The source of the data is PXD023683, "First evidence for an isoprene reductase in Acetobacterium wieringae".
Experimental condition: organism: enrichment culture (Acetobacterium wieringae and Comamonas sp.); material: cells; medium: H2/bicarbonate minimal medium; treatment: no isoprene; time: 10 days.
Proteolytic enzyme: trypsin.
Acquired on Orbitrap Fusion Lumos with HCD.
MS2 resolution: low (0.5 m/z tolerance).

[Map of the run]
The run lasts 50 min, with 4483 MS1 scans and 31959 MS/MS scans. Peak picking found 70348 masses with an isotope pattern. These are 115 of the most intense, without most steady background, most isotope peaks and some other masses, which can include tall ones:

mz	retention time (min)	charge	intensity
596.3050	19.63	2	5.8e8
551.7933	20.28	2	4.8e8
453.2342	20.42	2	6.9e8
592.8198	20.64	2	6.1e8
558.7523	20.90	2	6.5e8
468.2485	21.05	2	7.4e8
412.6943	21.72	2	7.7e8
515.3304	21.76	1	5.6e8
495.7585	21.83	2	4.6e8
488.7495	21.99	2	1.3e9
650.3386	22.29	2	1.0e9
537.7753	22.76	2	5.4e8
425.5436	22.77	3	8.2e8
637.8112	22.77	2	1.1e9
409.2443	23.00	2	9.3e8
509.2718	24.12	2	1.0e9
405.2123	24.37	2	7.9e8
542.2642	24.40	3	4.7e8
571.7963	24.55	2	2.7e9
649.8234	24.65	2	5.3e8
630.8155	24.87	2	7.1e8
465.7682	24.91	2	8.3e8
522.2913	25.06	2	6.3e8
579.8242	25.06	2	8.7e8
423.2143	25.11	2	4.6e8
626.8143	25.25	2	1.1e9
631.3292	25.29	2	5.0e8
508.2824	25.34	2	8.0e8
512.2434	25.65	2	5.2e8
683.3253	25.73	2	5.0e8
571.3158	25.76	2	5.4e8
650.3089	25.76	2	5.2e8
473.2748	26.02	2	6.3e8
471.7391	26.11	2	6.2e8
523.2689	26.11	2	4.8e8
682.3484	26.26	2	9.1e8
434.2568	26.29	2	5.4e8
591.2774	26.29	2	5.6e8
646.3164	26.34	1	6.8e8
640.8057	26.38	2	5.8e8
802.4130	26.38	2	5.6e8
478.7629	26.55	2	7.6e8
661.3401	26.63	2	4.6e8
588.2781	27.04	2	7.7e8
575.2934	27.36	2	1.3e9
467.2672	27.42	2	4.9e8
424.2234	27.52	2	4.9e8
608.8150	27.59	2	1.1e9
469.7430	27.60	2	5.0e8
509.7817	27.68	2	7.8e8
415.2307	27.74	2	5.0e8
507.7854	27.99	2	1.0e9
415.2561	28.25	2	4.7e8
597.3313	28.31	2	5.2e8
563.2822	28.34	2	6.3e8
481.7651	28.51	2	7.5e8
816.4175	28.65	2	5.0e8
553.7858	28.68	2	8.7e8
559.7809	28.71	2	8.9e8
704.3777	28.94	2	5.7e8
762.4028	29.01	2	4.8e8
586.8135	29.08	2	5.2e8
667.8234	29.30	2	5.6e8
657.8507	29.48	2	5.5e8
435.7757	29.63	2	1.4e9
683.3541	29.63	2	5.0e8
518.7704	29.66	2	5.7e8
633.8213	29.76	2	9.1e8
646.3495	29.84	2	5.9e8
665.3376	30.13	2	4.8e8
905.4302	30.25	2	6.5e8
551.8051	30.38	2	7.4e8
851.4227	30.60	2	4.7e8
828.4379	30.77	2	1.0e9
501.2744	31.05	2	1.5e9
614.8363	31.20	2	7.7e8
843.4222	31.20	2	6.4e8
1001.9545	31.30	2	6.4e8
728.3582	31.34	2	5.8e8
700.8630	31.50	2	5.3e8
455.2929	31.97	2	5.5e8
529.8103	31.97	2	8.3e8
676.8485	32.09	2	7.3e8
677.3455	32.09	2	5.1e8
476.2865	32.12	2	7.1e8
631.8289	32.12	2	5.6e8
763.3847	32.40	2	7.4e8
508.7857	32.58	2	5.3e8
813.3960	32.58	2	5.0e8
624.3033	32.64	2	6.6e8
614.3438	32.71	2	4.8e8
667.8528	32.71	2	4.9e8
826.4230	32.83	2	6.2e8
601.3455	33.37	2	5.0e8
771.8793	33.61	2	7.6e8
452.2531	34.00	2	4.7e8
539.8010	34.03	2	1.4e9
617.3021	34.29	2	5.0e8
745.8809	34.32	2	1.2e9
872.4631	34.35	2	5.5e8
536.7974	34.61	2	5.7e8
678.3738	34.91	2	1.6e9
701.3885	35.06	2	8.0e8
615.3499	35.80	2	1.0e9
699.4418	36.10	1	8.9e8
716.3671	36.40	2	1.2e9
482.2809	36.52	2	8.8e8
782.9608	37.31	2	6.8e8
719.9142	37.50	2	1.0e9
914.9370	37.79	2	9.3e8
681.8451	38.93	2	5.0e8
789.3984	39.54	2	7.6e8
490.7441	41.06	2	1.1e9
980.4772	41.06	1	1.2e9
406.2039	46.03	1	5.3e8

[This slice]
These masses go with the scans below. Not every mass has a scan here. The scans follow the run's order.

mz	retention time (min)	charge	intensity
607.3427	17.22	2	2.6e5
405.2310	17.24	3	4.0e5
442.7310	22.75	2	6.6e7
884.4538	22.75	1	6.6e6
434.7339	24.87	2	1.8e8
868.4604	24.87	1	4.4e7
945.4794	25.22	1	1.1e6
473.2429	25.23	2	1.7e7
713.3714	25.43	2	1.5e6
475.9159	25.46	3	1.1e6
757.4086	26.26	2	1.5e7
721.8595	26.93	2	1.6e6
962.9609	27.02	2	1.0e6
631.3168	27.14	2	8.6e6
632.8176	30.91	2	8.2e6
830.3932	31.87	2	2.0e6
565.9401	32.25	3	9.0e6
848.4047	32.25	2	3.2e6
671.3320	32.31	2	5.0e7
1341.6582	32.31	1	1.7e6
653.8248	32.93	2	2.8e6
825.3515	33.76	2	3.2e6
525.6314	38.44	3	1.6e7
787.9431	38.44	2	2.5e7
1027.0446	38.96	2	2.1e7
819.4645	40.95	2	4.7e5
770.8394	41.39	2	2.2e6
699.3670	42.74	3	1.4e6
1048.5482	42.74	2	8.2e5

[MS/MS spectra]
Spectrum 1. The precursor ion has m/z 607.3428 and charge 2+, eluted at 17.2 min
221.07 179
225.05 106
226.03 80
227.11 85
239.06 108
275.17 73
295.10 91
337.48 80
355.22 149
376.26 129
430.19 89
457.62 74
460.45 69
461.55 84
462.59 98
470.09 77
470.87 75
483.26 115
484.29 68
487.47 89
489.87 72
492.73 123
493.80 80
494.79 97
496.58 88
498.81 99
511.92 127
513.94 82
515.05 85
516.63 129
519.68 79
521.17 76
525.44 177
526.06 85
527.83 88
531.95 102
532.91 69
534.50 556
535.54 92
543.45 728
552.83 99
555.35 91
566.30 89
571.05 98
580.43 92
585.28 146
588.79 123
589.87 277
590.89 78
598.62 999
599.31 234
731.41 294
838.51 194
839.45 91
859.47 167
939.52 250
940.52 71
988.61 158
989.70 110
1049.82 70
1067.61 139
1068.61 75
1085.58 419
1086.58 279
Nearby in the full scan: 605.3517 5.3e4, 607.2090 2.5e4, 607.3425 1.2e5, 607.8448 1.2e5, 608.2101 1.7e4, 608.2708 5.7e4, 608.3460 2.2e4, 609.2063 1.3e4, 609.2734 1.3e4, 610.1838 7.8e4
Peak assignments:
| m/z | ion |
|---|---|
| 275.17 | y2 +KK |
| 376.26 | y3 +T |
| 731.41 | y6 +PEE |
| 859.47 | y7 +K |
| 988.61 | y8 +E |
| 494.79 | y8++ |
| 1085.58 | y9 +P |
| 543.45 | y9++ |
| 355.22 | b3 +KPE |
| 483.26 | b4 +K |
| 580.43 | b5 +P |
| 838.51 | b7 +EE |
| 939.52 | b8 +T |
| 1067.61 | b9 +K |
| 534.50 | b9++ or y9-H2O++ |
| 598.62 | p-H2O++ |
| 839.45 | b7 M+1 |
| 940.52 | b8 M+1 |
| 989.70 | y8 M+1 |
| 1086.58 | y9 M+1 |
Call: KPEKPEETKK
Est. probability: 0.99

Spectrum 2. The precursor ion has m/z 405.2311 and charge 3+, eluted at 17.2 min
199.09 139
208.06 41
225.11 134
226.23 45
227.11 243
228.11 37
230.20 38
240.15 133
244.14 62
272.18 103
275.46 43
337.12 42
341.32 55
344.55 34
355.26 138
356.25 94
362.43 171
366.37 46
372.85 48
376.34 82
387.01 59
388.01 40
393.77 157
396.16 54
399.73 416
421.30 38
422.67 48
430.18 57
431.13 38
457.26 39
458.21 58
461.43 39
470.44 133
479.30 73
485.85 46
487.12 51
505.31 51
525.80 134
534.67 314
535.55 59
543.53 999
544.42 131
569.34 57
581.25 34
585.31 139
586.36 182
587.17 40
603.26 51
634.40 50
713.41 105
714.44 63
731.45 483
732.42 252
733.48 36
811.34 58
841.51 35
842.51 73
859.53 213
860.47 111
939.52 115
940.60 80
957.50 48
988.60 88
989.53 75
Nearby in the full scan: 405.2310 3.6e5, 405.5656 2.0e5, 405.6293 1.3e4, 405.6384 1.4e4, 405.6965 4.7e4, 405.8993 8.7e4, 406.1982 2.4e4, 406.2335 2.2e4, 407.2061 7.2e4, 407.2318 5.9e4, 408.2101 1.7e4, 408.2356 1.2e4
Same neutral mass as scan 1, in a different charge state and at about the same time. The peaks in common include that scan's b8, y3, y6, y7, y8 and y9++.
Peak assignments:
| m/z | ion |
|---|---|
| 376.34 | y3 +TKK |
| 505.31 | y4 +E |
| 634.40 | y5 +E |
| 731.45 | y6 +P |
| 366.37 | y6++ |
| 859.53 | y7 +K |
| 988.60 | y8 +E |
| 543.53 | y9++ +P |
| 939.52 | b8 |
| 470.44 | b8++ |
| 534.67 | b9++ +K |
| 713.41 | y6-H2O |
| 841.51 | y7-H2O |
| 842.51 | y7-NH3 |
| 355.26 | b3 or b6++ |
| 732.42 | y6 M+1 |
| 860.47 | y7 M+1 |
| 940.60 | b8 M+1 |
Call: KPEKPEETKK
Est. probability: 0.99

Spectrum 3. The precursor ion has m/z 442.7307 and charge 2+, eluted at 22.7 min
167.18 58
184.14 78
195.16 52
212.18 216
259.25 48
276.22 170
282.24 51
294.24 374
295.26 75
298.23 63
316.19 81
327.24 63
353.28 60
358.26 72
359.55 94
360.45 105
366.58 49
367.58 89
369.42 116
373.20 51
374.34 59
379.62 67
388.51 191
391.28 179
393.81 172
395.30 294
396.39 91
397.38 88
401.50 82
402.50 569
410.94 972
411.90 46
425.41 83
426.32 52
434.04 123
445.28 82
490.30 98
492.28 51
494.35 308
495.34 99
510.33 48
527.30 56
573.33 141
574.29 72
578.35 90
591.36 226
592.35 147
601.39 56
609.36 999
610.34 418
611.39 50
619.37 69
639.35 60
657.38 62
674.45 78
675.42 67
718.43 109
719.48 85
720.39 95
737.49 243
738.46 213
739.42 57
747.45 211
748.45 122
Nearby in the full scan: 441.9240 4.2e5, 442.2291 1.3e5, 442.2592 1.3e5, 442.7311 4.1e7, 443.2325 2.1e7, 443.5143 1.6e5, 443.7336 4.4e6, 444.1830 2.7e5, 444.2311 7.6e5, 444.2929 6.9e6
Peak assignments:
| m/z | ion |
|---|---|
| 294.24 | y2 +FK |
| 395.30 | y3 +T |
| 494.35 | y4 +V |
| 609.36 | y5 +D |
| 737.49 | y6 +K |
| 369.42 | y6++ |
| 276.22 | b2 +M[+15.9949]K |
| 391.28 | b3 +D |
| 490.30 | b4 +V |
| 591.36 | b5 +T |
| 259.25 | b2-NH3 |
| 373.20 | b3-H2O |
| 374.34 | b3-NH3 |
| 573.33 | b5-H2O |
| 720.39 | b6-H2O |
| 434.04 | p-H2O++ |
| 396.39 | y3 M+1 |
| 495.34 | y4 M+1 |
| 610.34 | y5 M+1 |
Call: M[+15.9949]KDVTFK
Est. probability: 0.99

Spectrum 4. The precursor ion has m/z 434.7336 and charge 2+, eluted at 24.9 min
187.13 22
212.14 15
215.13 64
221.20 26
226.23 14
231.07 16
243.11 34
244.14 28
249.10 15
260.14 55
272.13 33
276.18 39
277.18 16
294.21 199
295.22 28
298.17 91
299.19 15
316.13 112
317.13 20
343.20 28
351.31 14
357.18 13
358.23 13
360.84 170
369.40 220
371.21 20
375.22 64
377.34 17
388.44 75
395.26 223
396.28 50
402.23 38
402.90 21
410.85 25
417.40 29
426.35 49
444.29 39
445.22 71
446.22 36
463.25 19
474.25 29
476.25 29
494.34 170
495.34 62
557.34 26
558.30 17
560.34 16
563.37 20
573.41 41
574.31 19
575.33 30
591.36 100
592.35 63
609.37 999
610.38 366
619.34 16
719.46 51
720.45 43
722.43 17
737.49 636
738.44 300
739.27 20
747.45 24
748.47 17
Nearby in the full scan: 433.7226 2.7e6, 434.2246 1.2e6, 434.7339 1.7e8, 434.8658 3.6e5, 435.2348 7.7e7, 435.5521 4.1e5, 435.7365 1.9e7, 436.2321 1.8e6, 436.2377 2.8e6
Relative to scan 3, the neutral mass is about 15.99 Da lighter. The peaks in common include scan 3's y2, y3, y4, y5, y6 and y6++. Moved by the same mass: scan 3's b2 to 260.14, b3 to 375.22, b4 to 474.25, b5 to 575.33.
Peak assignments:
| m/z | ion |
|---|---|
| 294.21 | y2 +FK |
| 395.26 | y3 +T |
| 494.34 | y4 +V |
| 609.37 | y5 +D |
| 737.49 | y6 +K |
| 369.40 | y6++ |
| 260.14 | b2 +MK |
| 375.22 | b3 +D |
| 474.25 | b4 +V |
| 575.33 | b5 +T |
| 722.43 | b6 +F |
| 276.18 | y2-H2O |
| 476.25 | y4-H2O |
| 591.36 | y5-H2O |
| 719.46 | y6-H2O |
| 243.11 | b2-NH3 |
| 557.34 | b5-H2O |
| 396.28 | y3 M+1 |
| 495.34 | y4 M+1 |
| 610.38 | y5 M+1 |
| 738.44 | y6 M+1 |
Call: MKDVTFK
Est. probability: 0.99

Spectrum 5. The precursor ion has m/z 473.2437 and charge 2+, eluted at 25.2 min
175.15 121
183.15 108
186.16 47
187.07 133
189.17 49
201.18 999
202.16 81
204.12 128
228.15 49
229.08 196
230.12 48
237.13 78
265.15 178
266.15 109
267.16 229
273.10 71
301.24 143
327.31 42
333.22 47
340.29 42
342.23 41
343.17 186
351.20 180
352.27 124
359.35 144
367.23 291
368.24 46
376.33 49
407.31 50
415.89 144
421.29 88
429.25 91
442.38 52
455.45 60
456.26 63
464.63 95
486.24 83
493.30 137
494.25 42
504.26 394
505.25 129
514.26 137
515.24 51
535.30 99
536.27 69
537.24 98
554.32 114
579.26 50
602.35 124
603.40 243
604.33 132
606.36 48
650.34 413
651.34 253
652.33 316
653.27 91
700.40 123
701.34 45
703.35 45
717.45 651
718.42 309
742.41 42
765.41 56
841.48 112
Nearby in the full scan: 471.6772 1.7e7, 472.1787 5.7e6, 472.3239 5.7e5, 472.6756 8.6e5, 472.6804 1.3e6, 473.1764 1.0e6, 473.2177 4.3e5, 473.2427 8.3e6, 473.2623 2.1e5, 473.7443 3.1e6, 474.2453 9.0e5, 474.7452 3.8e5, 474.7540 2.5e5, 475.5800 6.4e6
Peak assignments:
| m/z | ion |
|---|---|
| 204.12 | y2 +GK |
| 367.23 | y3 +Y |
| 504.26 | y4 +H |
| 603.40 | y5 +V |
| 717.45 | y6 +N |
| 359.35 | y6++ |
| 415.89 | y7++ +L |
| 229.08 | b2 +DL |
| 343.17 | b3 +N |
| 442.38 | b4 +V |
| 579.26 | b5 +H |
| 742.41 | b6 +Y |
| 186.16 | y2-H2O |
| 700.40 | y6-NH3 |
| 201.18 | a2 |
| 368.24 | y3 M+1 |
| 505.25 | y4 M+1 |
| 701.34 | y6-NH3 M+1 |
| 718.42 | y6 M+1 |
Call: DLNVHYGK
Est. probability: 0.99

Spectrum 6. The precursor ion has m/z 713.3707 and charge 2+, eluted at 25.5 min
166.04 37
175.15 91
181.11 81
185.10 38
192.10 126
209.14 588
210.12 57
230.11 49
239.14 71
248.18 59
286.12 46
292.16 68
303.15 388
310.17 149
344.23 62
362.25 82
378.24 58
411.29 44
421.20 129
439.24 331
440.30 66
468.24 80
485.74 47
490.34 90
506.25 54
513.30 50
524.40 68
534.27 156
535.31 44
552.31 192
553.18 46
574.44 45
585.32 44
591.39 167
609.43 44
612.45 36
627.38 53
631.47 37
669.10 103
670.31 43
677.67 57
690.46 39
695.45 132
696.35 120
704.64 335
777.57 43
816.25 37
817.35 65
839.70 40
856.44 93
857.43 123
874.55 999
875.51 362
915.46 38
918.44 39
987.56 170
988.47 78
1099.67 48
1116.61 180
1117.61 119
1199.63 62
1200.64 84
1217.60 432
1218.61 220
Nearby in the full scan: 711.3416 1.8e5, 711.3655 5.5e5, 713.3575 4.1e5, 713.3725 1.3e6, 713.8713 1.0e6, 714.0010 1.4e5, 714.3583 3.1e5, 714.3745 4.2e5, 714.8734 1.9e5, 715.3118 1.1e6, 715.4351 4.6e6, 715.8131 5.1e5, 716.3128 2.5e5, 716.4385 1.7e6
Peak assignments:
| m/z | ion |
|---|---|
| 248.18 | y2 +TK |
| 362.25 | y3 +N |
| 490.34 | y4 +Q |
| 591.39 | y5 +T |
| 690.46 | y6 +V |
| 777.57 | y7 +S |
| 874.55 | y8 +P |
| 987.56 | y9 +I |
| 1116.61 | y10 +E |
| 1217.60 | y11 +T |
| 609.43 | y11++ |
| 209.14 | b2 +AH |
| 310.17 | b3 +T |
| 439.24 | b4 +E |
| 552.31 | b5 +I |
| 230.11 | y2-H2O |
| 344.23 | y3-H2O |
| 856.44 | y8-H2O |
| 857.43 | y8-NH3 |
| 1099.67 | y10-NH3 |
| 1199.63 | y11-H2O |
| 1200.64 | y11-NH3 |
| 669.10 | y12-H2O++ |
| 192.10 | b2-NH3 |
| 292.16 | b3-H2O |
| 421.20 | b4-H2O |
| 534.27 | b5-H2O |
| 817.35 | b8-H2O |
| 918.44 | b9-H2O |
| 181.11 | a2 |
| 411.29 | a4 |
| 524.40 | a5 |
| 704.64 | p-H2O++ |
| 440.30 | b4 M+1 |
| 553.18 | b5 M+1 |
| 875.51 | y8 M+1 |
| 988.47 | y9 M+1 |
| 1117.61 | y10 M+1 |
| 1218.61 | y11 M+1 |
Call: AHTEIPSVTQNTK
Est. probability: 0.99

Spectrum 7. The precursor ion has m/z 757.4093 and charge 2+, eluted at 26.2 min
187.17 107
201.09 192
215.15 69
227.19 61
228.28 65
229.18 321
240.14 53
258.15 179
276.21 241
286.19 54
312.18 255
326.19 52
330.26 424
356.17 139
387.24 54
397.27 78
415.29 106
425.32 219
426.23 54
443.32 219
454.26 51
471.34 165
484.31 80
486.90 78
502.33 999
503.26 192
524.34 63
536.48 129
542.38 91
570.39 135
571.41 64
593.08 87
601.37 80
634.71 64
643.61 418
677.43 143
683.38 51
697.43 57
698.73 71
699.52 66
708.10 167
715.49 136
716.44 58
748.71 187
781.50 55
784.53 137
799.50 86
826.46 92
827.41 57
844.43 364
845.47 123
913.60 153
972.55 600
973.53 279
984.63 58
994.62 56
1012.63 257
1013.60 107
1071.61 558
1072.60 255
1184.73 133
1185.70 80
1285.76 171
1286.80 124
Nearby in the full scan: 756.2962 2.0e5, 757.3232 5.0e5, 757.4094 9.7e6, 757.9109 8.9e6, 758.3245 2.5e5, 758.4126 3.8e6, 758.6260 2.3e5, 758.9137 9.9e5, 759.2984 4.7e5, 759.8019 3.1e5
Peak assignments:
| m/z | ion |
|---|---|
| 276.21 | y2 +EK |
| 502.33 | y4 +PE |
| 601.37 | y5 +V |
| 715.49 | y6 +N |
| 844.43 | y7 +E |
| 972.55 | y8 +K |
| 486.90 | y8++ |
| 1071.61 | y9 +V |
| 536.48 | y9++ |
| 1184.73 | y10 +I |
| 593.08 | y10++ |
| 1285.76 | y11 +T |
| 643.61 | y11++ |
| 708.10 | y12++ +E |
| 229.18 | b2 +VE |
| 330.26 | b3 +T |
| 443.32 | b4 +I |
| 542.38 | b5 +V |
| 799.50 | b7 +KE |
| 913.60 | b8 +N |
| 1012.63 | b9 +V |
| 258.15 | y2-H2O |
| 387.24 | y3-H2O |
| 484.31 | y4-H2O |
| 697.43 | y6-H2O |
| 826.46 | y7-H2O |
| 312.18 | b3-H2O |
| 425.32 | b4-H2O |
| 524.34 | b5-H2O |
| 781.50 | b7-H2O |
| 994.62 | b9-H2O |
| 201.09 | a2 |
| 415.29 | a4 |
| 984.63 | a9 |
| 748.71 | p-H2O++ |
| 503.26 | y4 M+1 |
| 716.44 | y6 M+1 |
| 845.47 | y7 M+1 |
| 973.53 | y8 M+1 |
| 1013.60 | b9 M+1 |
| 1072.60 | y9 M+1 |
| 1185.70 | y10 M+1 |
| 1286.80 | y11 M+1 |
Call: VETIVKENVPEEK
Est. probability: 0.99

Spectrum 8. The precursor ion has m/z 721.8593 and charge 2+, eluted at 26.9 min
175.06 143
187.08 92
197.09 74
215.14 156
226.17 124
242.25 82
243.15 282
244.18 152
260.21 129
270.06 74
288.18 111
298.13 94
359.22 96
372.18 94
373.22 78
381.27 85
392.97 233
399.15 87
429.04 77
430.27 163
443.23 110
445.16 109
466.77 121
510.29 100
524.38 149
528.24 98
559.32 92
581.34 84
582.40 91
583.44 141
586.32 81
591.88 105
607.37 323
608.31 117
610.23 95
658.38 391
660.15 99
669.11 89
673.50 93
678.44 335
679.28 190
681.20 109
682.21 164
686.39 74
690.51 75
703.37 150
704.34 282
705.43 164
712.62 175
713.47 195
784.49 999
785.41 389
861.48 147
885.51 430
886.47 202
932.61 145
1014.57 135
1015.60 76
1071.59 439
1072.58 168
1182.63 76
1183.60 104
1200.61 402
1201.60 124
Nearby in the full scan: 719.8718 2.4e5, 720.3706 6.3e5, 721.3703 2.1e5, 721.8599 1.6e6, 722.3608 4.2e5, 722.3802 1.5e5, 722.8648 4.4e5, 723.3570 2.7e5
Peak assignments:
| m/z | ion |
|---|---|
| 175.06 | y1 +R |
| 288.18 | y2 +I |
| 359.22 | y3 +A |
| 430.27 | y4 +A |
| 559.32 | y5 +E |
| 784.49 | y7 +PQ |
| 392.97 | y7++ |
| 885.51 | y8 +T |
| 443.23 | y8++ |
| 1014.57 | y9 +E |
| 1071.59 | y10 +G |
| 1200.61 | y11 +E |
| 243.15 | b2 +LE |
| 372.18 | b3 +E |
| 429.04 | b4 +G |
| 1182.63 | y11-H2O |
| 1183.60 | y11-NH3 |
| 215.14 | a2 |
| 785.41 | y7 M+1 |
| 886.47 | y8 M+1 |
| 1015.60 | y9 M+1 |
| 1072.58 | y10 M+1 |
| 1201.60 | y11 M+1 |
Call: LEEGETPQEAAIR
Est. probability: 0.99

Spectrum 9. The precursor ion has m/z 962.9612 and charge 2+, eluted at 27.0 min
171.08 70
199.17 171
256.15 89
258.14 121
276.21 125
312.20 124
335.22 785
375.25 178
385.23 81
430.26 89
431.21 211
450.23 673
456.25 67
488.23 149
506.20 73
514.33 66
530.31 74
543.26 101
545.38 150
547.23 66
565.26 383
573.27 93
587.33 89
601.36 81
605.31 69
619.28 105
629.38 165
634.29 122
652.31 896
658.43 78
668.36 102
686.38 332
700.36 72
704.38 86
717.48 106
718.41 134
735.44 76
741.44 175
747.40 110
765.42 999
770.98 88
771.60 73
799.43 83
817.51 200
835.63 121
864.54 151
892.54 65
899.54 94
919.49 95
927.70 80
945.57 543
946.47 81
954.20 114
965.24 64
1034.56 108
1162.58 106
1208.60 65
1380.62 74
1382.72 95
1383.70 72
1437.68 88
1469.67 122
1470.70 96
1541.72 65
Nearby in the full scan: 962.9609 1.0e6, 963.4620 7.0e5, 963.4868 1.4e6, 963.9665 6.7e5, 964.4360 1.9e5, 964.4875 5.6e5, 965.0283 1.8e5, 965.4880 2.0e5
Peak assignments:
| m/z | ion |
|---|---|
| 276.21 | y2 +EK |
| 375.25 | y3 +V |
| 488.23 | y4 +I |
| 545.38 | y5 +G |
| 717.48 | y7 +GD |
| 919.49 | y9 +SD |
| 1034.56 | y10 +D |
| 1162.58 | y11 +K |
| 1382.72 | y13 +GY |
| 1469.67 | y14 +S |
| 770.98 | y15++ +A |
| 835.63 | y16++ +E |
| 927.70 | y18++ +AL |
| 256.15 | b3 +AAL |
| 385.23 | b4 +E |
| 456.25 | b5 +A |
| 543.26 | b6 +S |
| 547.23 | b11++ |
| 1208.60 | b12 +D |
| 1380.62 | b14 +GD |
| 1437.68 | b15 +G |
| 258.14 | y2-H2O |
| 700.36 | y7-NH3 |
| 954.20 | p-H2O++ |
| 1383.70 | y13 M+1 |
| 1470.70 | y14 M+1 |
Call: AALEASGYKDSDGDGIVEK
Est. probability: 0.99

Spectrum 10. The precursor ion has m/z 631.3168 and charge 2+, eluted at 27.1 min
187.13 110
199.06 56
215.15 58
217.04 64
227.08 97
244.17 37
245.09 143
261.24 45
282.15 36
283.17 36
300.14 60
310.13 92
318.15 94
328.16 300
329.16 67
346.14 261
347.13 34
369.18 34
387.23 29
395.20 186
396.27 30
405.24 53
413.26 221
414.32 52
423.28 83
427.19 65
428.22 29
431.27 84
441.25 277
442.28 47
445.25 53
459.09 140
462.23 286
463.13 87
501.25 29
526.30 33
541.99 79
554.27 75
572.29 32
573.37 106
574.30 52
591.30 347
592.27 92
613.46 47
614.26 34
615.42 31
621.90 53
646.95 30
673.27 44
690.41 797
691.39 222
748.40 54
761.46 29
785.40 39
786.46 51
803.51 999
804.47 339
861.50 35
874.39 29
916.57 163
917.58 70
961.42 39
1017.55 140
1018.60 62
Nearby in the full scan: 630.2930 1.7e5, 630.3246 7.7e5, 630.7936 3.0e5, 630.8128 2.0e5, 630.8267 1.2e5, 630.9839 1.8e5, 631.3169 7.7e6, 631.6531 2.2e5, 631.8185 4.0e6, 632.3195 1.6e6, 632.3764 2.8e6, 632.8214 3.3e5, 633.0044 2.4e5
Peak assignments:
| m/z | ion |
|---|---|
| 261.24 | y2 +NK |
| 405.24 | y4 +SG |
| 462.23 | y5 +G |
| 591.30 | y6 +E |
| 690.41 | y7 +V |
| 803.51 | y8 +I |
| 916.57 | y9 +I |
| 1017.55 | y10 +T |
| 245.09 | b2 +ED |
| 346.14 | b3 +T |
| 572.29 | b5 +II |
| 244.17 | y2-NH3 |
| 300.14 | y3-H2O |
| 387.23 | y4-H2O |
| 445.25 | y5-NH3 |
| 573.37 | y6-H2O |
| 673.27 | y7-NH3 |
| 785.40 | y8-H2O |
| 786.46 | y8-NH3 |
| 227.08 | b2-H2O |
| 328.16 | b3-H2O |
| 441.25 | b4-H2O |
| 554.27 | b5-H2O |
| 217.04 | a2 |
| 431.27 | a4 |
| 318.15 | y3 or a3 |
| 459.09 | b4 or y9++ |
| 442.28 | b4-H2O M+1 |
| 463.13 | y5 M+1 |
| 592.27 | y6 M+1 |
| 691.39 | y7 M+1 |
| 804.47 | y8 M+1 |
| 917.58 | y9 M+1 |
| 1018.60 | y10 M+1 |
Call: EDTIIVEGSGNK
Est. probability: 0.99

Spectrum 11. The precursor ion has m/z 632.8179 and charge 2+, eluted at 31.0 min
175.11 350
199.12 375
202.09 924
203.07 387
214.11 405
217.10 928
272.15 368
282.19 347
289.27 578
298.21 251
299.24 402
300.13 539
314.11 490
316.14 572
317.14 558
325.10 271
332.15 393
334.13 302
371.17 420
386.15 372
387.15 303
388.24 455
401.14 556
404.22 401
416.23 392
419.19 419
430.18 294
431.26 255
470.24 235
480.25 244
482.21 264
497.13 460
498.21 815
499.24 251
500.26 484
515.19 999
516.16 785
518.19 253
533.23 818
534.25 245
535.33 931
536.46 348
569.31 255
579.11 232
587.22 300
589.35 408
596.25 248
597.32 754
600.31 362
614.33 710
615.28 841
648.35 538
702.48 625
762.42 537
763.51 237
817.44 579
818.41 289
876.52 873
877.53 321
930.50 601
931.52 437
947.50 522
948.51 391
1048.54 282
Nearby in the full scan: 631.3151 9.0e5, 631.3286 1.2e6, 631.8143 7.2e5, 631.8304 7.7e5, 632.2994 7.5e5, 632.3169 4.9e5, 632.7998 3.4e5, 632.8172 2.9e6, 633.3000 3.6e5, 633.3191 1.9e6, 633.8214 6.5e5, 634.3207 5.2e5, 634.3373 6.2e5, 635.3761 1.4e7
Peak assignments:
| m/z | ion |
|---|---|
| 175.11 | y1 +R |
| 289.27 | y2 +N |
| 388.24 | y3 +V |
| 535.33 | y4 +F |
| 648.35 | y5 +L |
| 325.10 | y5++ |
| 762.42 | y6 +N |
| 876.52 | y7 +N |
| 947.50 | y8 +A |
| 1048.54 | y9 +T |
| 217.10 | b2 +DT |
| 518.19 | y4-NH3 |
| 199.12 | b2-H2O |
| 300.13 | b3-H2O |
| 371.17 | b4-H2O |
| 536.46 | y4 M+1 |
| 763.51 | y6 M+1 |
| 877.53 | y7 M+1 |
| 948.51 | y8 M+1 |
Call: DTTANNLFVNR
Est. probability: 0.99

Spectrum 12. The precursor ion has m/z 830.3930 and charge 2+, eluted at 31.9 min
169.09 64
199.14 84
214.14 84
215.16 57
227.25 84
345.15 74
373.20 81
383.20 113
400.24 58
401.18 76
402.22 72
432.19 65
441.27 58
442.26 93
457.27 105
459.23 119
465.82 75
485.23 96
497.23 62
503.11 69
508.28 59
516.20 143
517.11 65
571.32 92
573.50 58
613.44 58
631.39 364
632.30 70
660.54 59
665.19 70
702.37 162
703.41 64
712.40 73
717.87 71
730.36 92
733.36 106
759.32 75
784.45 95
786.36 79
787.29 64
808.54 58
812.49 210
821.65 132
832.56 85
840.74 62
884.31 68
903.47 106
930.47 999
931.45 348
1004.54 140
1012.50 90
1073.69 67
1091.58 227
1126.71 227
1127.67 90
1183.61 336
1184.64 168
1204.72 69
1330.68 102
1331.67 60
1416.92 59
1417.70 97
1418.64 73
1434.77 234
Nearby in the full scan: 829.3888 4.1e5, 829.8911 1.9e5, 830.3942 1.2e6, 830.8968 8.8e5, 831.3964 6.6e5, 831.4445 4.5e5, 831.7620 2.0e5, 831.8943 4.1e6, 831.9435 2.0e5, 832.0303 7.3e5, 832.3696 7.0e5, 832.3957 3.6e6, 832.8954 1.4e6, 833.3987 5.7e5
Peak assignments:
| m/z | ion |
|---|---|
| 702.37 | y7 |
| 930.47 | y9 +PM |
| 465.82 | y9++ |
| 1183.61 | y12 +GPV |
| 1330.68 | y13 +F |
| 1417.70 | y14 +S |
| 730.36 | b9 |
| 1012.50 | y10-NH3 |
| 169.09 | b3-NH3 |
| 459.23 | b6-H2O |
| 712.40 | b9-H2O |
| 516.20 | b7-H2O or y5-H2O |
| 631.39 | y6 or b8 |
| 1126.71 | y11 or b13 |
| 821.65 | p-H2O++ |
| 703.41 | y7 M+1 |
| 931.45 | y9 M+1 |
| 1184.64 | y12 M+1 |
| 1331.67 | y13 M+1 |
| 1418.64 | y14 M+1 |
Call: GGAGSFGPVPMAPNSADK
Est. probability: 0.90

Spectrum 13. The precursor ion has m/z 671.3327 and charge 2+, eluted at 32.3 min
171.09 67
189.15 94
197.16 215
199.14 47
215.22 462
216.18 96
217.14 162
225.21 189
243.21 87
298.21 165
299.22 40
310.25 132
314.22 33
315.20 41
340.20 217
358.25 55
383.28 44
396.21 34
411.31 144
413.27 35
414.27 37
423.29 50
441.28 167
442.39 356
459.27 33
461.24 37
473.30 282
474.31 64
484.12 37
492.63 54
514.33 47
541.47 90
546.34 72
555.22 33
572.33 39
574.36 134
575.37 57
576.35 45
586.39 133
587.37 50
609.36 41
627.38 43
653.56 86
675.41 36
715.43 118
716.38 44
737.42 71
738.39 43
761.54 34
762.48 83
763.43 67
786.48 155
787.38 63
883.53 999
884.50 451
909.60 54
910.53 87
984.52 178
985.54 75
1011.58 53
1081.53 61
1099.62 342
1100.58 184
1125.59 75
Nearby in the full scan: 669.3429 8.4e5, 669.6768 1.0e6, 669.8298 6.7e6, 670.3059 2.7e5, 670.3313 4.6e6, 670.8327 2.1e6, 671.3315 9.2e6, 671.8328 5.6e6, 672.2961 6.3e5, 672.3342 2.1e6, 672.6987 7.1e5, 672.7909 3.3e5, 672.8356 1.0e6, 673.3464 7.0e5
Peak assignments:
| m/z | ion |
|---|---|
| 310.25 | y2 +YK |
| 473.30 | y3 +Y |
| 586.39 | y4 +I |
| 715.43 | y5 +E |
| 786.48 | y6 +A |
| 883.53 | y7 +P |
| 442.39 | y7++ |
| 984.52 | y8 +T |
| 1099.62 | y9 +D |
| 243.21 | b2 +EL |
| 358.25 | b3 +D |
| 459.27 | b4 +T |
| 627.38 | b6 +PA |
| 1081.53 | y9-H2O |
| 541.47 | y9-H2O++ |
| 225.21 | b2-H2O |
| 340.20 | b3-H2O |
| 441.28 | b4-H2O |
| 609.36 | b6-H2O |
| 215.22 | a2 |
| 474.31 | y3 M+1 |
| 587.37 | y4 M+1 |
| 716.38 | y5 M+1 |
| 787.38 | y6 M+1 |
| 884.50 | y7 M+1 |
| 985.54 | y8 M+1 |
| 1100.58 | y9 M+1 |
Call: ELDTPAEIYYK
Est. probability: 0.99

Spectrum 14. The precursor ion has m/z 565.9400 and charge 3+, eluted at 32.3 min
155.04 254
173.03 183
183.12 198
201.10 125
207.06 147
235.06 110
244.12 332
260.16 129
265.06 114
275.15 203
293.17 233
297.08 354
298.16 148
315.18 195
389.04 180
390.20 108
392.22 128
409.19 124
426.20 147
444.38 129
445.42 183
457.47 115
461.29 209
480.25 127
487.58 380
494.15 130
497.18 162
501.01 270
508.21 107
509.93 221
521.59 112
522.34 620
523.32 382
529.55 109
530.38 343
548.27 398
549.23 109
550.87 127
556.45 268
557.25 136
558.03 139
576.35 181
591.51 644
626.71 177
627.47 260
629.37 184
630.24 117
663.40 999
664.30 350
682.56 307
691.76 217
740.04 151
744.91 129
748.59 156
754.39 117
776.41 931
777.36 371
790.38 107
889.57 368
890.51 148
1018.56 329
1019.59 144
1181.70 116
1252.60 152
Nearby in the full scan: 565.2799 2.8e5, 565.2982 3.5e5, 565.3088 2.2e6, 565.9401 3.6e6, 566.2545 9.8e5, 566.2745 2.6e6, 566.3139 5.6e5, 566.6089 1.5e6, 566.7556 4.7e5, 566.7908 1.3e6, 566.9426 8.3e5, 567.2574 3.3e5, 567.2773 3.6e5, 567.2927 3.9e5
Peak assignments:
| m/z | ion |
|---|---|
| 275.15 | y2 +KK |
| 461.29 | y4 +AD |
| 576.35 | y5 +D |
| 663.40 | y6 +S |
| 776.41 | y7 +L |
| 889.57 | y8 +I |
| 445.42 | y8++ |
| 1018.56 | y9 +E |
| 509.93 | y9++ |
| 1181.70 | y10 +Y |
| 591.51 | y10++ |
| 1252.60 | y11 +A |
| 626.71 | y11++ |
| 748.59 | y13++ +NE |
| 201.10 | b2 +EA |
| 315.18 | b3 +N |
| 183.12 | b2-H2O |
| 426.20 | b4-H2O |
| 497.18 | b5-H2O |
| 508.21 | b9-H2O++ |
| 173.03 | a2 |
| 297.08 | b3-H2O or y8+++ |
| 664.30 | y6 M+1 |
| 777.36 | y7 M+1 |
| 890.51 | y8 M+1 |
| 1019.59 | y9 M+1 |
Call: EANEAYEILSDADKK
Est. probability: 0.99

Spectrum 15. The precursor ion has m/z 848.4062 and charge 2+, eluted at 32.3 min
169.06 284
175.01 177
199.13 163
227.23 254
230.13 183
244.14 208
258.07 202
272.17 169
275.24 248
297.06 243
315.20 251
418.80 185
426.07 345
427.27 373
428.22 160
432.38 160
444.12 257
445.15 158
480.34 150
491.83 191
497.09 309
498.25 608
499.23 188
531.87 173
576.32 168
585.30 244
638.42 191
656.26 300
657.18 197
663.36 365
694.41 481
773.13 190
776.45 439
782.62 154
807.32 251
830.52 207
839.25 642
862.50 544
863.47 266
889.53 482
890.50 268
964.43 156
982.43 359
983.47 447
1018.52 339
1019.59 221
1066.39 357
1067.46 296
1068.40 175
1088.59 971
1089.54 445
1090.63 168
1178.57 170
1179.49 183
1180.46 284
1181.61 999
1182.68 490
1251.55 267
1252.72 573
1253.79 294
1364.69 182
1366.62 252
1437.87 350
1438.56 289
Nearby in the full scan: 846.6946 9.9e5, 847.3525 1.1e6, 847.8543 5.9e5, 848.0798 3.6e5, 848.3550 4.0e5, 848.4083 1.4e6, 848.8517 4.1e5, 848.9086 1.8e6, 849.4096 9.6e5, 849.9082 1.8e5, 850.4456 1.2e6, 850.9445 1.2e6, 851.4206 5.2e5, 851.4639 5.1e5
Same neutral mass as scan 14, at another charge and at about the same time. The peaks in common include that scan's y2, y5, y6, y7, y8, y9, y10 and y11.
Peak assignments:
| m/z | ion |
|---|---|
| 275.24 | y2 +KK |
| 576.32 | y5 +DAD |
| 663.36 | y6 +S |
| 776.45 | y7 +L |
| 889.53 | y8 +I |
| 1018.52 | y9 +E |
| 1181.61 | y10 +Y |
| 1252.72 | y11 +A |
| 315.20 | b3 +EAN |
| 444.12 | b4 +E |
| 807.32 | b7 +AYE |
| 1364.69 | y12-NH3 |
| 297.06 | b3-H2O |
| 427.27 | b4-NH3 |
| 498.25 | b5-NH3 |
| 839.25 | p-H2O++ |
| 499.23 | b5-NH3 M+1 |
| 890.50 | y8 M+1 |
| 1019.59 | y9 M+1 |
| 1182.68 | y10 M+1 |
| 1253.79 | y11 M+1 |
Call: EANEAYEILSDADKK
Est. probability: 0.99

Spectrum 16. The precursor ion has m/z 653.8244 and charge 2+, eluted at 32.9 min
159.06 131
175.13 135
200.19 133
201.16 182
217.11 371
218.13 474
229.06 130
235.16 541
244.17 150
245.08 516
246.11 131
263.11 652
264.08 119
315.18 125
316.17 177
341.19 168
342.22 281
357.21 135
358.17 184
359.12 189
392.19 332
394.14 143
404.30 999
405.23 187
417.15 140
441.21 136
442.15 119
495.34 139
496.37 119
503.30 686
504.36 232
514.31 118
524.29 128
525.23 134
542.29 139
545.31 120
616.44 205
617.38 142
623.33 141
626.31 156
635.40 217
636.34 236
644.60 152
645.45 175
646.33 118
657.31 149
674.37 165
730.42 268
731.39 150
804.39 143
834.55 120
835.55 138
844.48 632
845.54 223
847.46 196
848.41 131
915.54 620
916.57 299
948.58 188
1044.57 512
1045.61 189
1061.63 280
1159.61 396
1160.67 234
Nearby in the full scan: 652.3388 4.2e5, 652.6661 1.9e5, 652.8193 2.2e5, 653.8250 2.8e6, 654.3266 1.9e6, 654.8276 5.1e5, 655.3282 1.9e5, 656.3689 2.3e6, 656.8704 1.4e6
Peak assignments:
| m/z | ion |
|---|---|
| 218.13 | y2 +AK |
| 404.30 | y3 +W |
| 503.30 | y4 +V |
| 616.44 | y5 +I |
| 730.42 | y6 +N |
| 844.48 | y7 +N |
| 915.54 | y8 +A |
| 1044.57 | y9 +E |
| 1159.61 | y10 +D |
| 263.11 | b2 +FD |
| 392.19 | b3 +E |
| 804.39 | b7 |
| 200.19 | y2-H2O |
| 201.16 | y2-NH3 |
| 245.08 | b2-H2O |
| 674.37 | b6-NH3 |
| 235.16 | a2 |
| 159.06 | imm. W |
| 405.23 | y3 M+1 |
| 504.36 | y4 M+1 |
| 731.39 | y6 M+1 |
| 845.54 | y7 M+1 |
| 916.57 | y8 M+1 |
| 1045.61 | y9 M+1 |
| 1160.67 | y10 M+1 |
Call: FDEANNIVWAK
Est. probability: 0.99

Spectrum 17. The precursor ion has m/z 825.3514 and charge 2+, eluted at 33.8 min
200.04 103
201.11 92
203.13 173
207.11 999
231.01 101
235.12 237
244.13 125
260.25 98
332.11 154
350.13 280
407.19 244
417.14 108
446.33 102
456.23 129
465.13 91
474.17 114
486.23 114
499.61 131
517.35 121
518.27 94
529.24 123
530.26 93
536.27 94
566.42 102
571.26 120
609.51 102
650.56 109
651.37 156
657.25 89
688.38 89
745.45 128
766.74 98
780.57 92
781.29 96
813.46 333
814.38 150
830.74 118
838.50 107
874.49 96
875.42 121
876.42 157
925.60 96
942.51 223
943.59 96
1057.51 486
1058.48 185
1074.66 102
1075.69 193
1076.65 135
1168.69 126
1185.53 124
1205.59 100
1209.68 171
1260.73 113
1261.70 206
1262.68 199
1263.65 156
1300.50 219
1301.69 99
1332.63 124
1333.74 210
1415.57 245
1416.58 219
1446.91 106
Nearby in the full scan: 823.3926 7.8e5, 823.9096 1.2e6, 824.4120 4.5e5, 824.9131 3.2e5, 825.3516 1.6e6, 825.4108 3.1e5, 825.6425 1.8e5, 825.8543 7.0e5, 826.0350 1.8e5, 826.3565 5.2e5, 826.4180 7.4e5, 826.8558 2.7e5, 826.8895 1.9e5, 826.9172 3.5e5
Peak assignments:
| m/z | ion |
|---|---|
| 260.25 | y2 +IK |
| 536.27 | y4 +EF |
| 813.46 | y6 +YN |
| 942.51 | y7 +E |
| 1057.51 | y8 +D |
| 529.24 | y8++ |
| 1185.53 | y9 +Q |
| 1300.50 | y10 +D |
| 1415.57 | y11 +D |
| 235.12 | b2 +SF |
| 350.13 | b3 +D |
| 465.13 | b4 +D |
| 332.11 | b3-H2O |
| 207.11 | a2 |
| 407.19 | y3 or y6++ |
| 814.38 | y6 M+1 |
| 943.59 | y7 M+1 |
| 1058.48 | y8 M+1 |
| 1301.69 | y10 M+1 |
| 1416.58 | y11 M+1 |
Call: SFDDQDEYNEFIK
Est. probability: 0.99

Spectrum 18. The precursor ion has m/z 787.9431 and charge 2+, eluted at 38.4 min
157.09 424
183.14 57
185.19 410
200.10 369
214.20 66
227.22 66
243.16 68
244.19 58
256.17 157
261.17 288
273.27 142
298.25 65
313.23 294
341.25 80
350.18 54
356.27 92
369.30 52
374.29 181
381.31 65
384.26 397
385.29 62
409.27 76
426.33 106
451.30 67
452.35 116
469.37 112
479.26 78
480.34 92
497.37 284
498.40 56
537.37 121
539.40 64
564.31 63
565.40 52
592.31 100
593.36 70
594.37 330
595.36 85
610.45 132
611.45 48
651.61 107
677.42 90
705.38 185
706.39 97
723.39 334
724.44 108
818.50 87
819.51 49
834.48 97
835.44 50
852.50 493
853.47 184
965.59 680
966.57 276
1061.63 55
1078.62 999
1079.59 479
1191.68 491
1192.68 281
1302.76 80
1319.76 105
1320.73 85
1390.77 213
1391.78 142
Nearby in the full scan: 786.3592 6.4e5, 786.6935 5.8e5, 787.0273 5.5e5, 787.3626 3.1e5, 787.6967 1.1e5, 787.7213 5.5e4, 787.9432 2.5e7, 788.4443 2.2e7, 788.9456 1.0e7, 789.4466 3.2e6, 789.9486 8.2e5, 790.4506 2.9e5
Peak assignments:
| m/z | ion |
|---|---|
| 261.17 | y2 +NK |
| 374.29 | y3 +I |
| 537.37 | y4 +Y |
| 594.37 | y5 +G |
| 723.39 | y6 +E |
| 852.50 | y7 +E |
| 965.59 | y8 +L |
| 1078.62 | y9 +L |
| 1191.68 | y10 +I |
| 1319.76 | y11 +Q |
| 1390.77 | y12 +A |
| 185.19 | b2 +AI |
| 256.17 | b3 +A |
| 384.26 | b4 +Q |
| 497.37 | b5 +I |
| 610.45 | b6 +L |
| 243.16 | y2-H2O |
| 705.38 | y6-H2O |
| 1061.63 | y9-NH3 |
| 1302.76 | y11-NH3 |
| 651.61 | y11-H2O++ |
| 479.26 | b5-H2O |
| 480.34 | b5-NH3 |
| 592.31 | b6-H2O |
| 157.09 | a2 |
| 469.37 | a5 |
| 356.27 | a4 or y3-H2O |
| 834.48 | y7-H2O or b8-H2O |
| 385.29 | b4 M+1 |
| 498.40 | b5 M+1 |
| 595.36 | y5 M+1 |
| 611.45 | b6 M+1 |
| 724.44 | y6 M+1 |
| 853.47 | y7 M+1 |
| 966.57 | y8 M+1 |
| 1079.59 | y9 M+1 |
| 1192.68 | y10 M+1 |
| 1320.73 | y11 M+1 |
| 1391.78 | y12 M+1 |
Call: AIAQILLEEGYINK
Est. probability: 0.99

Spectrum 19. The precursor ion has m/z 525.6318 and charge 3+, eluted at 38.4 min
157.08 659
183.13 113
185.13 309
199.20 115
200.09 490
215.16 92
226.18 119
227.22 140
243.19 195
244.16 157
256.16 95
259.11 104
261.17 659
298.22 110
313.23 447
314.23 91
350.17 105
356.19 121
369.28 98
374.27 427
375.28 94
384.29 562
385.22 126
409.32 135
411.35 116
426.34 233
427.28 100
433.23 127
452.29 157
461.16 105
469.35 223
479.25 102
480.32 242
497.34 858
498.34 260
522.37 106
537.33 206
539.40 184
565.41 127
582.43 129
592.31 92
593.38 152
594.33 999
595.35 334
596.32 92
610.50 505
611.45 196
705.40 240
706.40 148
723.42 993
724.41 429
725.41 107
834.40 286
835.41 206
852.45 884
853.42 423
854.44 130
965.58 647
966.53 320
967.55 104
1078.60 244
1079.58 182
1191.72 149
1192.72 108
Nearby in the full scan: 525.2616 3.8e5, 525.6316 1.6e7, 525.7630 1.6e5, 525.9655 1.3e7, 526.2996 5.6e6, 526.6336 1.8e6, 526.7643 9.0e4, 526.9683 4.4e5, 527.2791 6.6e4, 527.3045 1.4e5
Same neutral mass as scan 18, at another charge and at about the same time. The peaks in common include that scan's y3, y4, y5, y6, y7, y8, y9 and y10.
Peak assignments:
| m/z | ion |
|---|---|
| 261.17 | y2 +NK |
| 374.27 | y3 +I |
| 537.33 | y4 +Y |
| 594.33 | y5 +G |
| 723.42 | y6 +E |
| 852.45 | y7 +E |
| 965.58 | y8 +L |
| 1078.60 | y9 +L |
| 1191.72 | y10 +I |
| 185.13 | b2 +AI |
| 256.16 | b3 +A |
| 384.29 | b4 +Q |
| 497.34 | b5 +I |
| 610.50 | b6 +L |
| 243.19 | y2-H2O |
| 479.25 | b5-H2O |
| 480.32 | b5-NH3 |
| 593.38 | b6-NH3 |
| 157.08 | a2 |
| 469.35 | a5 |
| 582.43 | a6 |
| 356.19 | y3-H2O or a4 |
| 375.28 | y3 M+1 |
| 385.22 | b4 M+1 |
| 498.34 | b5 M+1 |
| 595.35 | y5 M+1 |
| 611.45 | b6 M+1 |
| 724.41 | y6 M+1 |
| 853.42 | y7 M+1 |
| 966.53 | y8 M+1 |
| 1079.58 | y9 M+1 |
| 1192.72 | y10 M+1 |
Call: AIAQILLEEGYINK
Est. probability: 0.99

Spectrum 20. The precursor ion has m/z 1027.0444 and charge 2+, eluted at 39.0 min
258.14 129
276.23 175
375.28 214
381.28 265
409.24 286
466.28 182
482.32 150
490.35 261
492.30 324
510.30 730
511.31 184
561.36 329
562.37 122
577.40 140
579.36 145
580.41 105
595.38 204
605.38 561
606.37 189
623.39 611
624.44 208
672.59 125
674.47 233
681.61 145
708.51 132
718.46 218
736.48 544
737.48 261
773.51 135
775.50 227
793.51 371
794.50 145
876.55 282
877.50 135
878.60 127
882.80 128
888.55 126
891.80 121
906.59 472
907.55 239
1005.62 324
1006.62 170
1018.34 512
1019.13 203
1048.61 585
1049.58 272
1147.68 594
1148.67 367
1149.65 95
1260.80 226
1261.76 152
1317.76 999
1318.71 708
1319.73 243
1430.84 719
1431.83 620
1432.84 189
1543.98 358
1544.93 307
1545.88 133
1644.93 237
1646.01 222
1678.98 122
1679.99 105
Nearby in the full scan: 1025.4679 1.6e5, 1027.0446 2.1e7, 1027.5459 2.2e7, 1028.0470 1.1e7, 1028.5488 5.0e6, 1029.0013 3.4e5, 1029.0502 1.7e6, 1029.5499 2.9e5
Peak assignments:
| m/z | ion |
|---|---|
| 276.23 | y2 +EK |
| 375.28 | y3 +V |
| 490.35 | y4 +D |
| 561.36 | y5 +A |
| 674.47 | y6 +L |
| 876.55 | y8 +TT |
| 1048.61 | y10 +GD |
| 1147.68 | y11 +V |
| 1260.80 | y12 +I |
| 1317.76 | y13 +G |
| 1430.84 | y14 +L |
| 1543.98 | y15 +I |
| 1644.93 | y16 +T |
| 891.80 | y17++ +H |
| 409.24 | b4 |
| 510.30 | b5 +T |
| 623.39 | b6 +I |
| 736.48 | b7 +L |
| 793.51 | b8 +G |
| 906.59 | b9 +I |
| 1005.62 | b10 +V |
| 1678.98 | b17 |
| 258.14 | y2-H2O |
| 492.30 | b5-H2O |
| 605.38 | b6-H2O |
| 718.46 | b7-H2O |
| 888.55 | b9-H2O |
| 381.28 | a4 |
| 482.32 | a5 |
| 595.38 | a6 |
| 708.51 | a7 |
| 775.50 | y7 or b8-H2O |
| 1018.34 | p-H2O++ |
| 511.31 | b5 M+1 |
| 562.37 | y5 M+1 |
| 606.37 | b6-H2O M+1 |
| 624.44 | b6 M+1 |
| 737.48 | b7 M+1 |
| 794.50 | b8 M+1 |
| 877.50 | y8 M+1 |
| 907.55 | b9 M+1 |
| 1006.62 | b10 M+1 |
| 1049.58 | y10 M+1 |
| 1148.67 | y11 M+1 |
| 1261.76 | y12 M+1 |
| 1318.71 | y13 M+1 |
| 1431.83 | y14 M+1 |
| 1544.93 | y15 M+1 |
| 1646.01 | y16 M+1 |
| 1679.99 | b17 M+1 |
Call: GVDHTILGIVGDTTLADVEK
Est. probability: 0.99

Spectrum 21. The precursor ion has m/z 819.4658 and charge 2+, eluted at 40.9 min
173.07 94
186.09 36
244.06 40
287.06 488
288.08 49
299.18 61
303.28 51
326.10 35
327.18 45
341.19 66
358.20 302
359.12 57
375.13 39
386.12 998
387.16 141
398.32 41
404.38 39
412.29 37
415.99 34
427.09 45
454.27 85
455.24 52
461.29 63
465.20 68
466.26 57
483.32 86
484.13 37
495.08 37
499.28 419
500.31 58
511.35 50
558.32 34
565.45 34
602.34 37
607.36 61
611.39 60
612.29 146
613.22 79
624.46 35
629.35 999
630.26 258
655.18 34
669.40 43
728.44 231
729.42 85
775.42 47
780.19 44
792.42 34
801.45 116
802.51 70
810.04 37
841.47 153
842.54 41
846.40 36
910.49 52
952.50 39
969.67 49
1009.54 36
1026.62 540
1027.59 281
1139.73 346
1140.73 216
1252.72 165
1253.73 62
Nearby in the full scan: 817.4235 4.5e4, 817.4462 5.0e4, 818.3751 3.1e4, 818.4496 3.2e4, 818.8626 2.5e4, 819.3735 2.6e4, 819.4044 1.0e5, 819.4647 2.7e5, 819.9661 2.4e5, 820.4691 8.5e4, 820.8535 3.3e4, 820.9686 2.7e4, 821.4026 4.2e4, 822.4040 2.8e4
Peak assignments:
| m/z | ion |
|---|---|
| 303.28 | y3 +GVK |
| 404.38 | y4 +T |
| 461.29 | y5 +G |
| 629.35 | y7 +PA |
| 728.44 | y8 +V |
| 841.47 | y9 +L |
| 969.67 | y10 +Q |
| 1026.62 | y11 +G |
| 1139.73 | y12 +I |
| 1252.72 | y13 +I |
| 173.07 | b1 +[+43.0058]-E |
| 287.06 | b2 +N |
| 386.12 | b3 +V |
| 499.28 | b4 +I |
| 612.29 | b5 +I |
| 669.40 | b6 +G |
| 910.49 | b8 +QL |
| 611.39 | y7-H2O |
| 952.50 | y10-NH3 |
| 358.20 | a3 |
| 387.16 | b3 M+1 |
| 500.31 | b4 M+1 |
| 630.26 | y7 M+1 |
| 729.42 | y8 M+1 |
| 842.54 | y9 M+1 |
| 1027.59 | y11 M+1 |
| 1140.73 | y12 M+1 |
| 1253.73 | y13 M+1 |
Call: [+43.0058]-ENVIIGQLVPAGTGVK
Est. probability: 0.90

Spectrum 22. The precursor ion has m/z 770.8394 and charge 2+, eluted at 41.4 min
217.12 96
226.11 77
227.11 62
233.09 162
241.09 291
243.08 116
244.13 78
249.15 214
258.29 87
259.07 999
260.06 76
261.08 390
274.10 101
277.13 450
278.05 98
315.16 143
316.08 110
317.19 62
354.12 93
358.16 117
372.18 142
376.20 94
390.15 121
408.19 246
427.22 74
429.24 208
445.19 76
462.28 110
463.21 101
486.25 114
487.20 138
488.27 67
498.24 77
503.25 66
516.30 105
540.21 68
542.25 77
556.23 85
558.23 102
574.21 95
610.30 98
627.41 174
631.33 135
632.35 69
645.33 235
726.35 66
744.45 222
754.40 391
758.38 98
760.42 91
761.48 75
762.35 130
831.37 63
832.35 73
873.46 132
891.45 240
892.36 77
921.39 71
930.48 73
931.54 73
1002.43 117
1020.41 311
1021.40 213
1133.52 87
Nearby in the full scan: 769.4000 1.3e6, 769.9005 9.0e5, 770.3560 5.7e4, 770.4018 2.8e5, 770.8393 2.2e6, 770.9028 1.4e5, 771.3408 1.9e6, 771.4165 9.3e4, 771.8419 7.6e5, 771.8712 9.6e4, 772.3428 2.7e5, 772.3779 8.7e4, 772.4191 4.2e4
Peak assignments:
| m/z | ion |
|---|---|
| 408.19 | y3 +MEE |
| 376.20 | b3 +EFV |
| 463.21 | b4 +S |
| 891.45 | b8 |
| 1020.41 | b9 +E |
| 1133.52 | b10 +I |
| 390.15 | y3-H2O |
| 503.25 | y4-H2O |
| 931.54 | y8-H2O |
| 358.16 | b3-H2O |
| 445.19 | b4-H2O |
| 574.21 | b5-H2O |
| 631.33 | b6-H2O |
| 744.45 | b7-H2O |
| 873.46 | b8-H2O |
| 1002.43 | b9-H2O |
| 249.15 | a2 |
| 259.07 | b2-H2O or y2-H2O |
| 277.13 | y2 or b2 |
| 1021.40 | b9 M+1 |
Call: EFVSEGLEEIMEE
Est. probability: 0.99

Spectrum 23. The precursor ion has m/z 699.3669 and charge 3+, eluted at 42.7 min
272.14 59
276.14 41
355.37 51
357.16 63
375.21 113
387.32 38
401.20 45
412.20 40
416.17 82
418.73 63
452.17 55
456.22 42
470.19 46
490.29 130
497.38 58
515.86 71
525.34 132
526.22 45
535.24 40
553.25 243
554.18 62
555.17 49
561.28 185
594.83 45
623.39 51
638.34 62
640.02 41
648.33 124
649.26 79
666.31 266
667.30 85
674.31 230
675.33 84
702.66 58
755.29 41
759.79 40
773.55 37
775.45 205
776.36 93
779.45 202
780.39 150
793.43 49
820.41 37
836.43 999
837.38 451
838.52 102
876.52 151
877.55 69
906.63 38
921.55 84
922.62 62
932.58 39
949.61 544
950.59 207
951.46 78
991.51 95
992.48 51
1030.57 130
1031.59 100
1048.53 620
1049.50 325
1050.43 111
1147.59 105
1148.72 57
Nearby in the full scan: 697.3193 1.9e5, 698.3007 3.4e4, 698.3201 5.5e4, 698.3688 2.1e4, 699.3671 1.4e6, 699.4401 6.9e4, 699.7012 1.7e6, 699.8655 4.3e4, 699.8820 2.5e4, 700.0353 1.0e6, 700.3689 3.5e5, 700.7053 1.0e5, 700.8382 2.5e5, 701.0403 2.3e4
Relative to scan 20, the neutral mass is about 43.00 Da heavier. The peaks in common include scan 20's y2, y3, y4, y5, y6, y8, y10 and y11. Moved by the same mass: that scan's b4 to 452.17, b5 to 553.25, b6 to 666.31, b7 to 779.45, b8 to 836.43.
Peak assignments:
| m/z | ion |
|---|---|
| 276.14 | y2 +EK |
| 375.21 | y3 +V |
| 490.29 | y4 +D |
| 561.28 | y5 +A |
| 674.31 | y6 +L |
| 775.45 | y7 +T |
| 876.52 | y8 +T |
| 991.51 | y9 +D |
| 1048.53 | y10 +G |
| 1147.59 | y11 +V |
| 452.17 | b4 |
| 553.25 | b5 +T |
| 666.31 | b6 +I |
| 779.45 | b7 +L |
| 836.43 | b8 +G |
| 418.73 | b8++ |
| 357.16 | y3-H2O |
| 535.24 | b5-H2O |
| 648.33 | b6-H2O |
| 638.34 | a6 |
| 921.55 | a9 |
| 554.18 | b5 M+1 |
| 667.30 | b6 M+1 |
| 675.33 | y6 M+1 |
| 776.36 | y7 M+1 |
| 837.38 | b8 M+1 |
| 877.55 | y8 M+1 |
| 992.48 | y9 M+1 |
| 1049.50 | y10 M+1 |
| 1148.72 | y11 M+1 |
Call: [+43.0058]-GVDHTILGIVGDTTLADVEK
Est. probability: 0.85
Could also be: none of these (prob. 0.15)

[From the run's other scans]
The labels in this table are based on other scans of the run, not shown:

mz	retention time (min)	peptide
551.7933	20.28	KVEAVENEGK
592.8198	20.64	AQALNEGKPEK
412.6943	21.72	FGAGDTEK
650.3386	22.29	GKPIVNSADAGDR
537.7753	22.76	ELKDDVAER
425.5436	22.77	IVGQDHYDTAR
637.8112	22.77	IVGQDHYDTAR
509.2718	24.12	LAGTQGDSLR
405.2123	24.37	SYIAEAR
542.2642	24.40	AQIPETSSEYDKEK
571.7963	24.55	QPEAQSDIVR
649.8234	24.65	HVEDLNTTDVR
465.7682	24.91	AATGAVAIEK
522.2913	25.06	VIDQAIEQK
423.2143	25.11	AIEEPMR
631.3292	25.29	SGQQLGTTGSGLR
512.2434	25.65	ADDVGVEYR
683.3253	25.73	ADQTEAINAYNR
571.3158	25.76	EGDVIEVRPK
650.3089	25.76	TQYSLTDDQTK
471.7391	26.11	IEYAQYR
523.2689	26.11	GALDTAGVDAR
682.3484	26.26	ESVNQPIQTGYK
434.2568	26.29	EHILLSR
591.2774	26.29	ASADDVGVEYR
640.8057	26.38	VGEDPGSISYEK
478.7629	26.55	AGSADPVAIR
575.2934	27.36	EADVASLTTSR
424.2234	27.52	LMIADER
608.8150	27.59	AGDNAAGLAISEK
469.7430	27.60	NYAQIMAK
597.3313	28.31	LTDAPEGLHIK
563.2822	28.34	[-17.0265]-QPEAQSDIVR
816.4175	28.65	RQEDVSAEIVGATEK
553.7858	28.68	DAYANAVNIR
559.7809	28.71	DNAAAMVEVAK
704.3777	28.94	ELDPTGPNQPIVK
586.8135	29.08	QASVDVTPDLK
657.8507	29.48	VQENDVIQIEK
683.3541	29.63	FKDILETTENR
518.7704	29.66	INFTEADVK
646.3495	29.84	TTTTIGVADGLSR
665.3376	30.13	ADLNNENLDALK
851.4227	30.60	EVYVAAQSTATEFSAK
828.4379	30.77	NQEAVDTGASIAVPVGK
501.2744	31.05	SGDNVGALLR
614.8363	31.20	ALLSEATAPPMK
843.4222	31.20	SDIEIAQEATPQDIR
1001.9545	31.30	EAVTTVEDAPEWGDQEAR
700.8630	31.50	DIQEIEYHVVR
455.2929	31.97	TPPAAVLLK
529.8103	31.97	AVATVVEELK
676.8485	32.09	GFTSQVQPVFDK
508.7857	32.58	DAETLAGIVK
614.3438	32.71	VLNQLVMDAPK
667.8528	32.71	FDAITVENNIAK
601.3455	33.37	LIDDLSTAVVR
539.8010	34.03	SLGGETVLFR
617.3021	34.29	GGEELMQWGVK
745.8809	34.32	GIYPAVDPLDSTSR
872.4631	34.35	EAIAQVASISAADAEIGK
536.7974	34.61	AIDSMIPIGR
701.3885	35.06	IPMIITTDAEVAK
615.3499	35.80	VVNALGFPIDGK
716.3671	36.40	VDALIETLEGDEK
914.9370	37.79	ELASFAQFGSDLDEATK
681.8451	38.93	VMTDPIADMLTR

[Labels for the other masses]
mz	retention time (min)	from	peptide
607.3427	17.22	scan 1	KPEKPEETKK
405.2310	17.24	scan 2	KPEKPEETKK
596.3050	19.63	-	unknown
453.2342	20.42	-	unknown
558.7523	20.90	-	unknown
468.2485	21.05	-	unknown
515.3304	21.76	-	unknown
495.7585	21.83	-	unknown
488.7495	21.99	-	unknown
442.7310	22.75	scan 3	M[+15.9949]KDVTFK
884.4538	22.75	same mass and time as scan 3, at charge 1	M[+15.9949]KDVTFK
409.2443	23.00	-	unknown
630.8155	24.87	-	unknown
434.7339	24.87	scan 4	MKDVTFK
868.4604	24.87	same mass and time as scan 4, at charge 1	MKDVTFK
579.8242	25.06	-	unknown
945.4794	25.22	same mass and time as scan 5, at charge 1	DLNVHYGK
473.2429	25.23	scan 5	DLNVHYGK
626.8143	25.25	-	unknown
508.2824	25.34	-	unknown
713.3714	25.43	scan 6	AHTEIPSVTQNTK
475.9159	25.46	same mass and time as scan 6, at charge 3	AHTEIPSVTQNTK
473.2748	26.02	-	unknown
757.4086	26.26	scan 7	VETIVKENVPEEK
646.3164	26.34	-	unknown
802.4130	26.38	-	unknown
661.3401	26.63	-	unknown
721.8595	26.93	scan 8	LEEGETPQEAAIR
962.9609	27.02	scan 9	AALEASGYKDSDGDGIVEK
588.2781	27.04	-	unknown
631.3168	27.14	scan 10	EDTIIVEGSGNK
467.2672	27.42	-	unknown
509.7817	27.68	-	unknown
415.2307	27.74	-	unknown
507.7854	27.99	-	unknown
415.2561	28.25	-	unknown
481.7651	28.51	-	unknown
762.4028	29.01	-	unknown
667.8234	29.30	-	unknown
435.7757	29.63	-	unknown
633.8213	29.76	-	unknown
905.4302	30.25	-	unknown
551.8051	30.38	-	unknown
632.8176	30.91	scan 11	DTTANNLFVNR
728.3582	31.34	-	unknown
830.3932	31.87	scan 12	GGAGSFGPVPMAPNSADK
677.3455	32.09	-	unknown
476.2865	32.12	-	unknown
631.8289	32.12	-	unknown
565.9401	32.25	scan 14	EANEAYEILSDADKK
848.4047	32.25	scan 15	EANEAYEILSDADKK
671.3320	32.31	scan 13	ELDTPAEIYYK
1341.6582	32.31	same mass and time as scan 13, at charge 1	ELDTPAEIYYK
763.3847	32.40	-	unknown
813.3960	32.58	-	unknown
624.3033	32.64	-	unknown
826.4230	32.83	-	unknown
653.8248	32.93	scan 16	FDEANNIVWAK
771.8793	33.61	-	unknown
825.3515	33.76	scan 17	SFDDQDEYNEFIK
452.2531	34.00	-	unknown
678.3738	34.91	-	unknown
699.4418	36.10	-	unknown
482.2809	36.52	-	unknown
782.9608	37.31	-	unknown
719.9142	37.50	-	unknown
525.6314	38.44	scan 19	AIAQILLEEGYINK
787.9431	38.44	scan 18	AIAQILLEEGYINK
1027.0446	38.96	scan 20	GVDHTILGIVGDTTLADVEK
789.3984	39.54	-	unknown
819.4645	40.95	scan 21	[+43.0058]-ENVIIGQLVPAGTGVK
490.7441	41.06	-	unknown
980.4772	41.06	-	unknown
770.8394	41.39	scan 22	EFVSEGLEEIMEE
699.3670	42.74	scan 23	[+43.0058]-GVDHTILGIVGDTTLADVEK
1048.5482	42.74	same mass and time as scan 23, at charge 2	[+43.0058]-GVDHTILGIVGDTTLADVEK
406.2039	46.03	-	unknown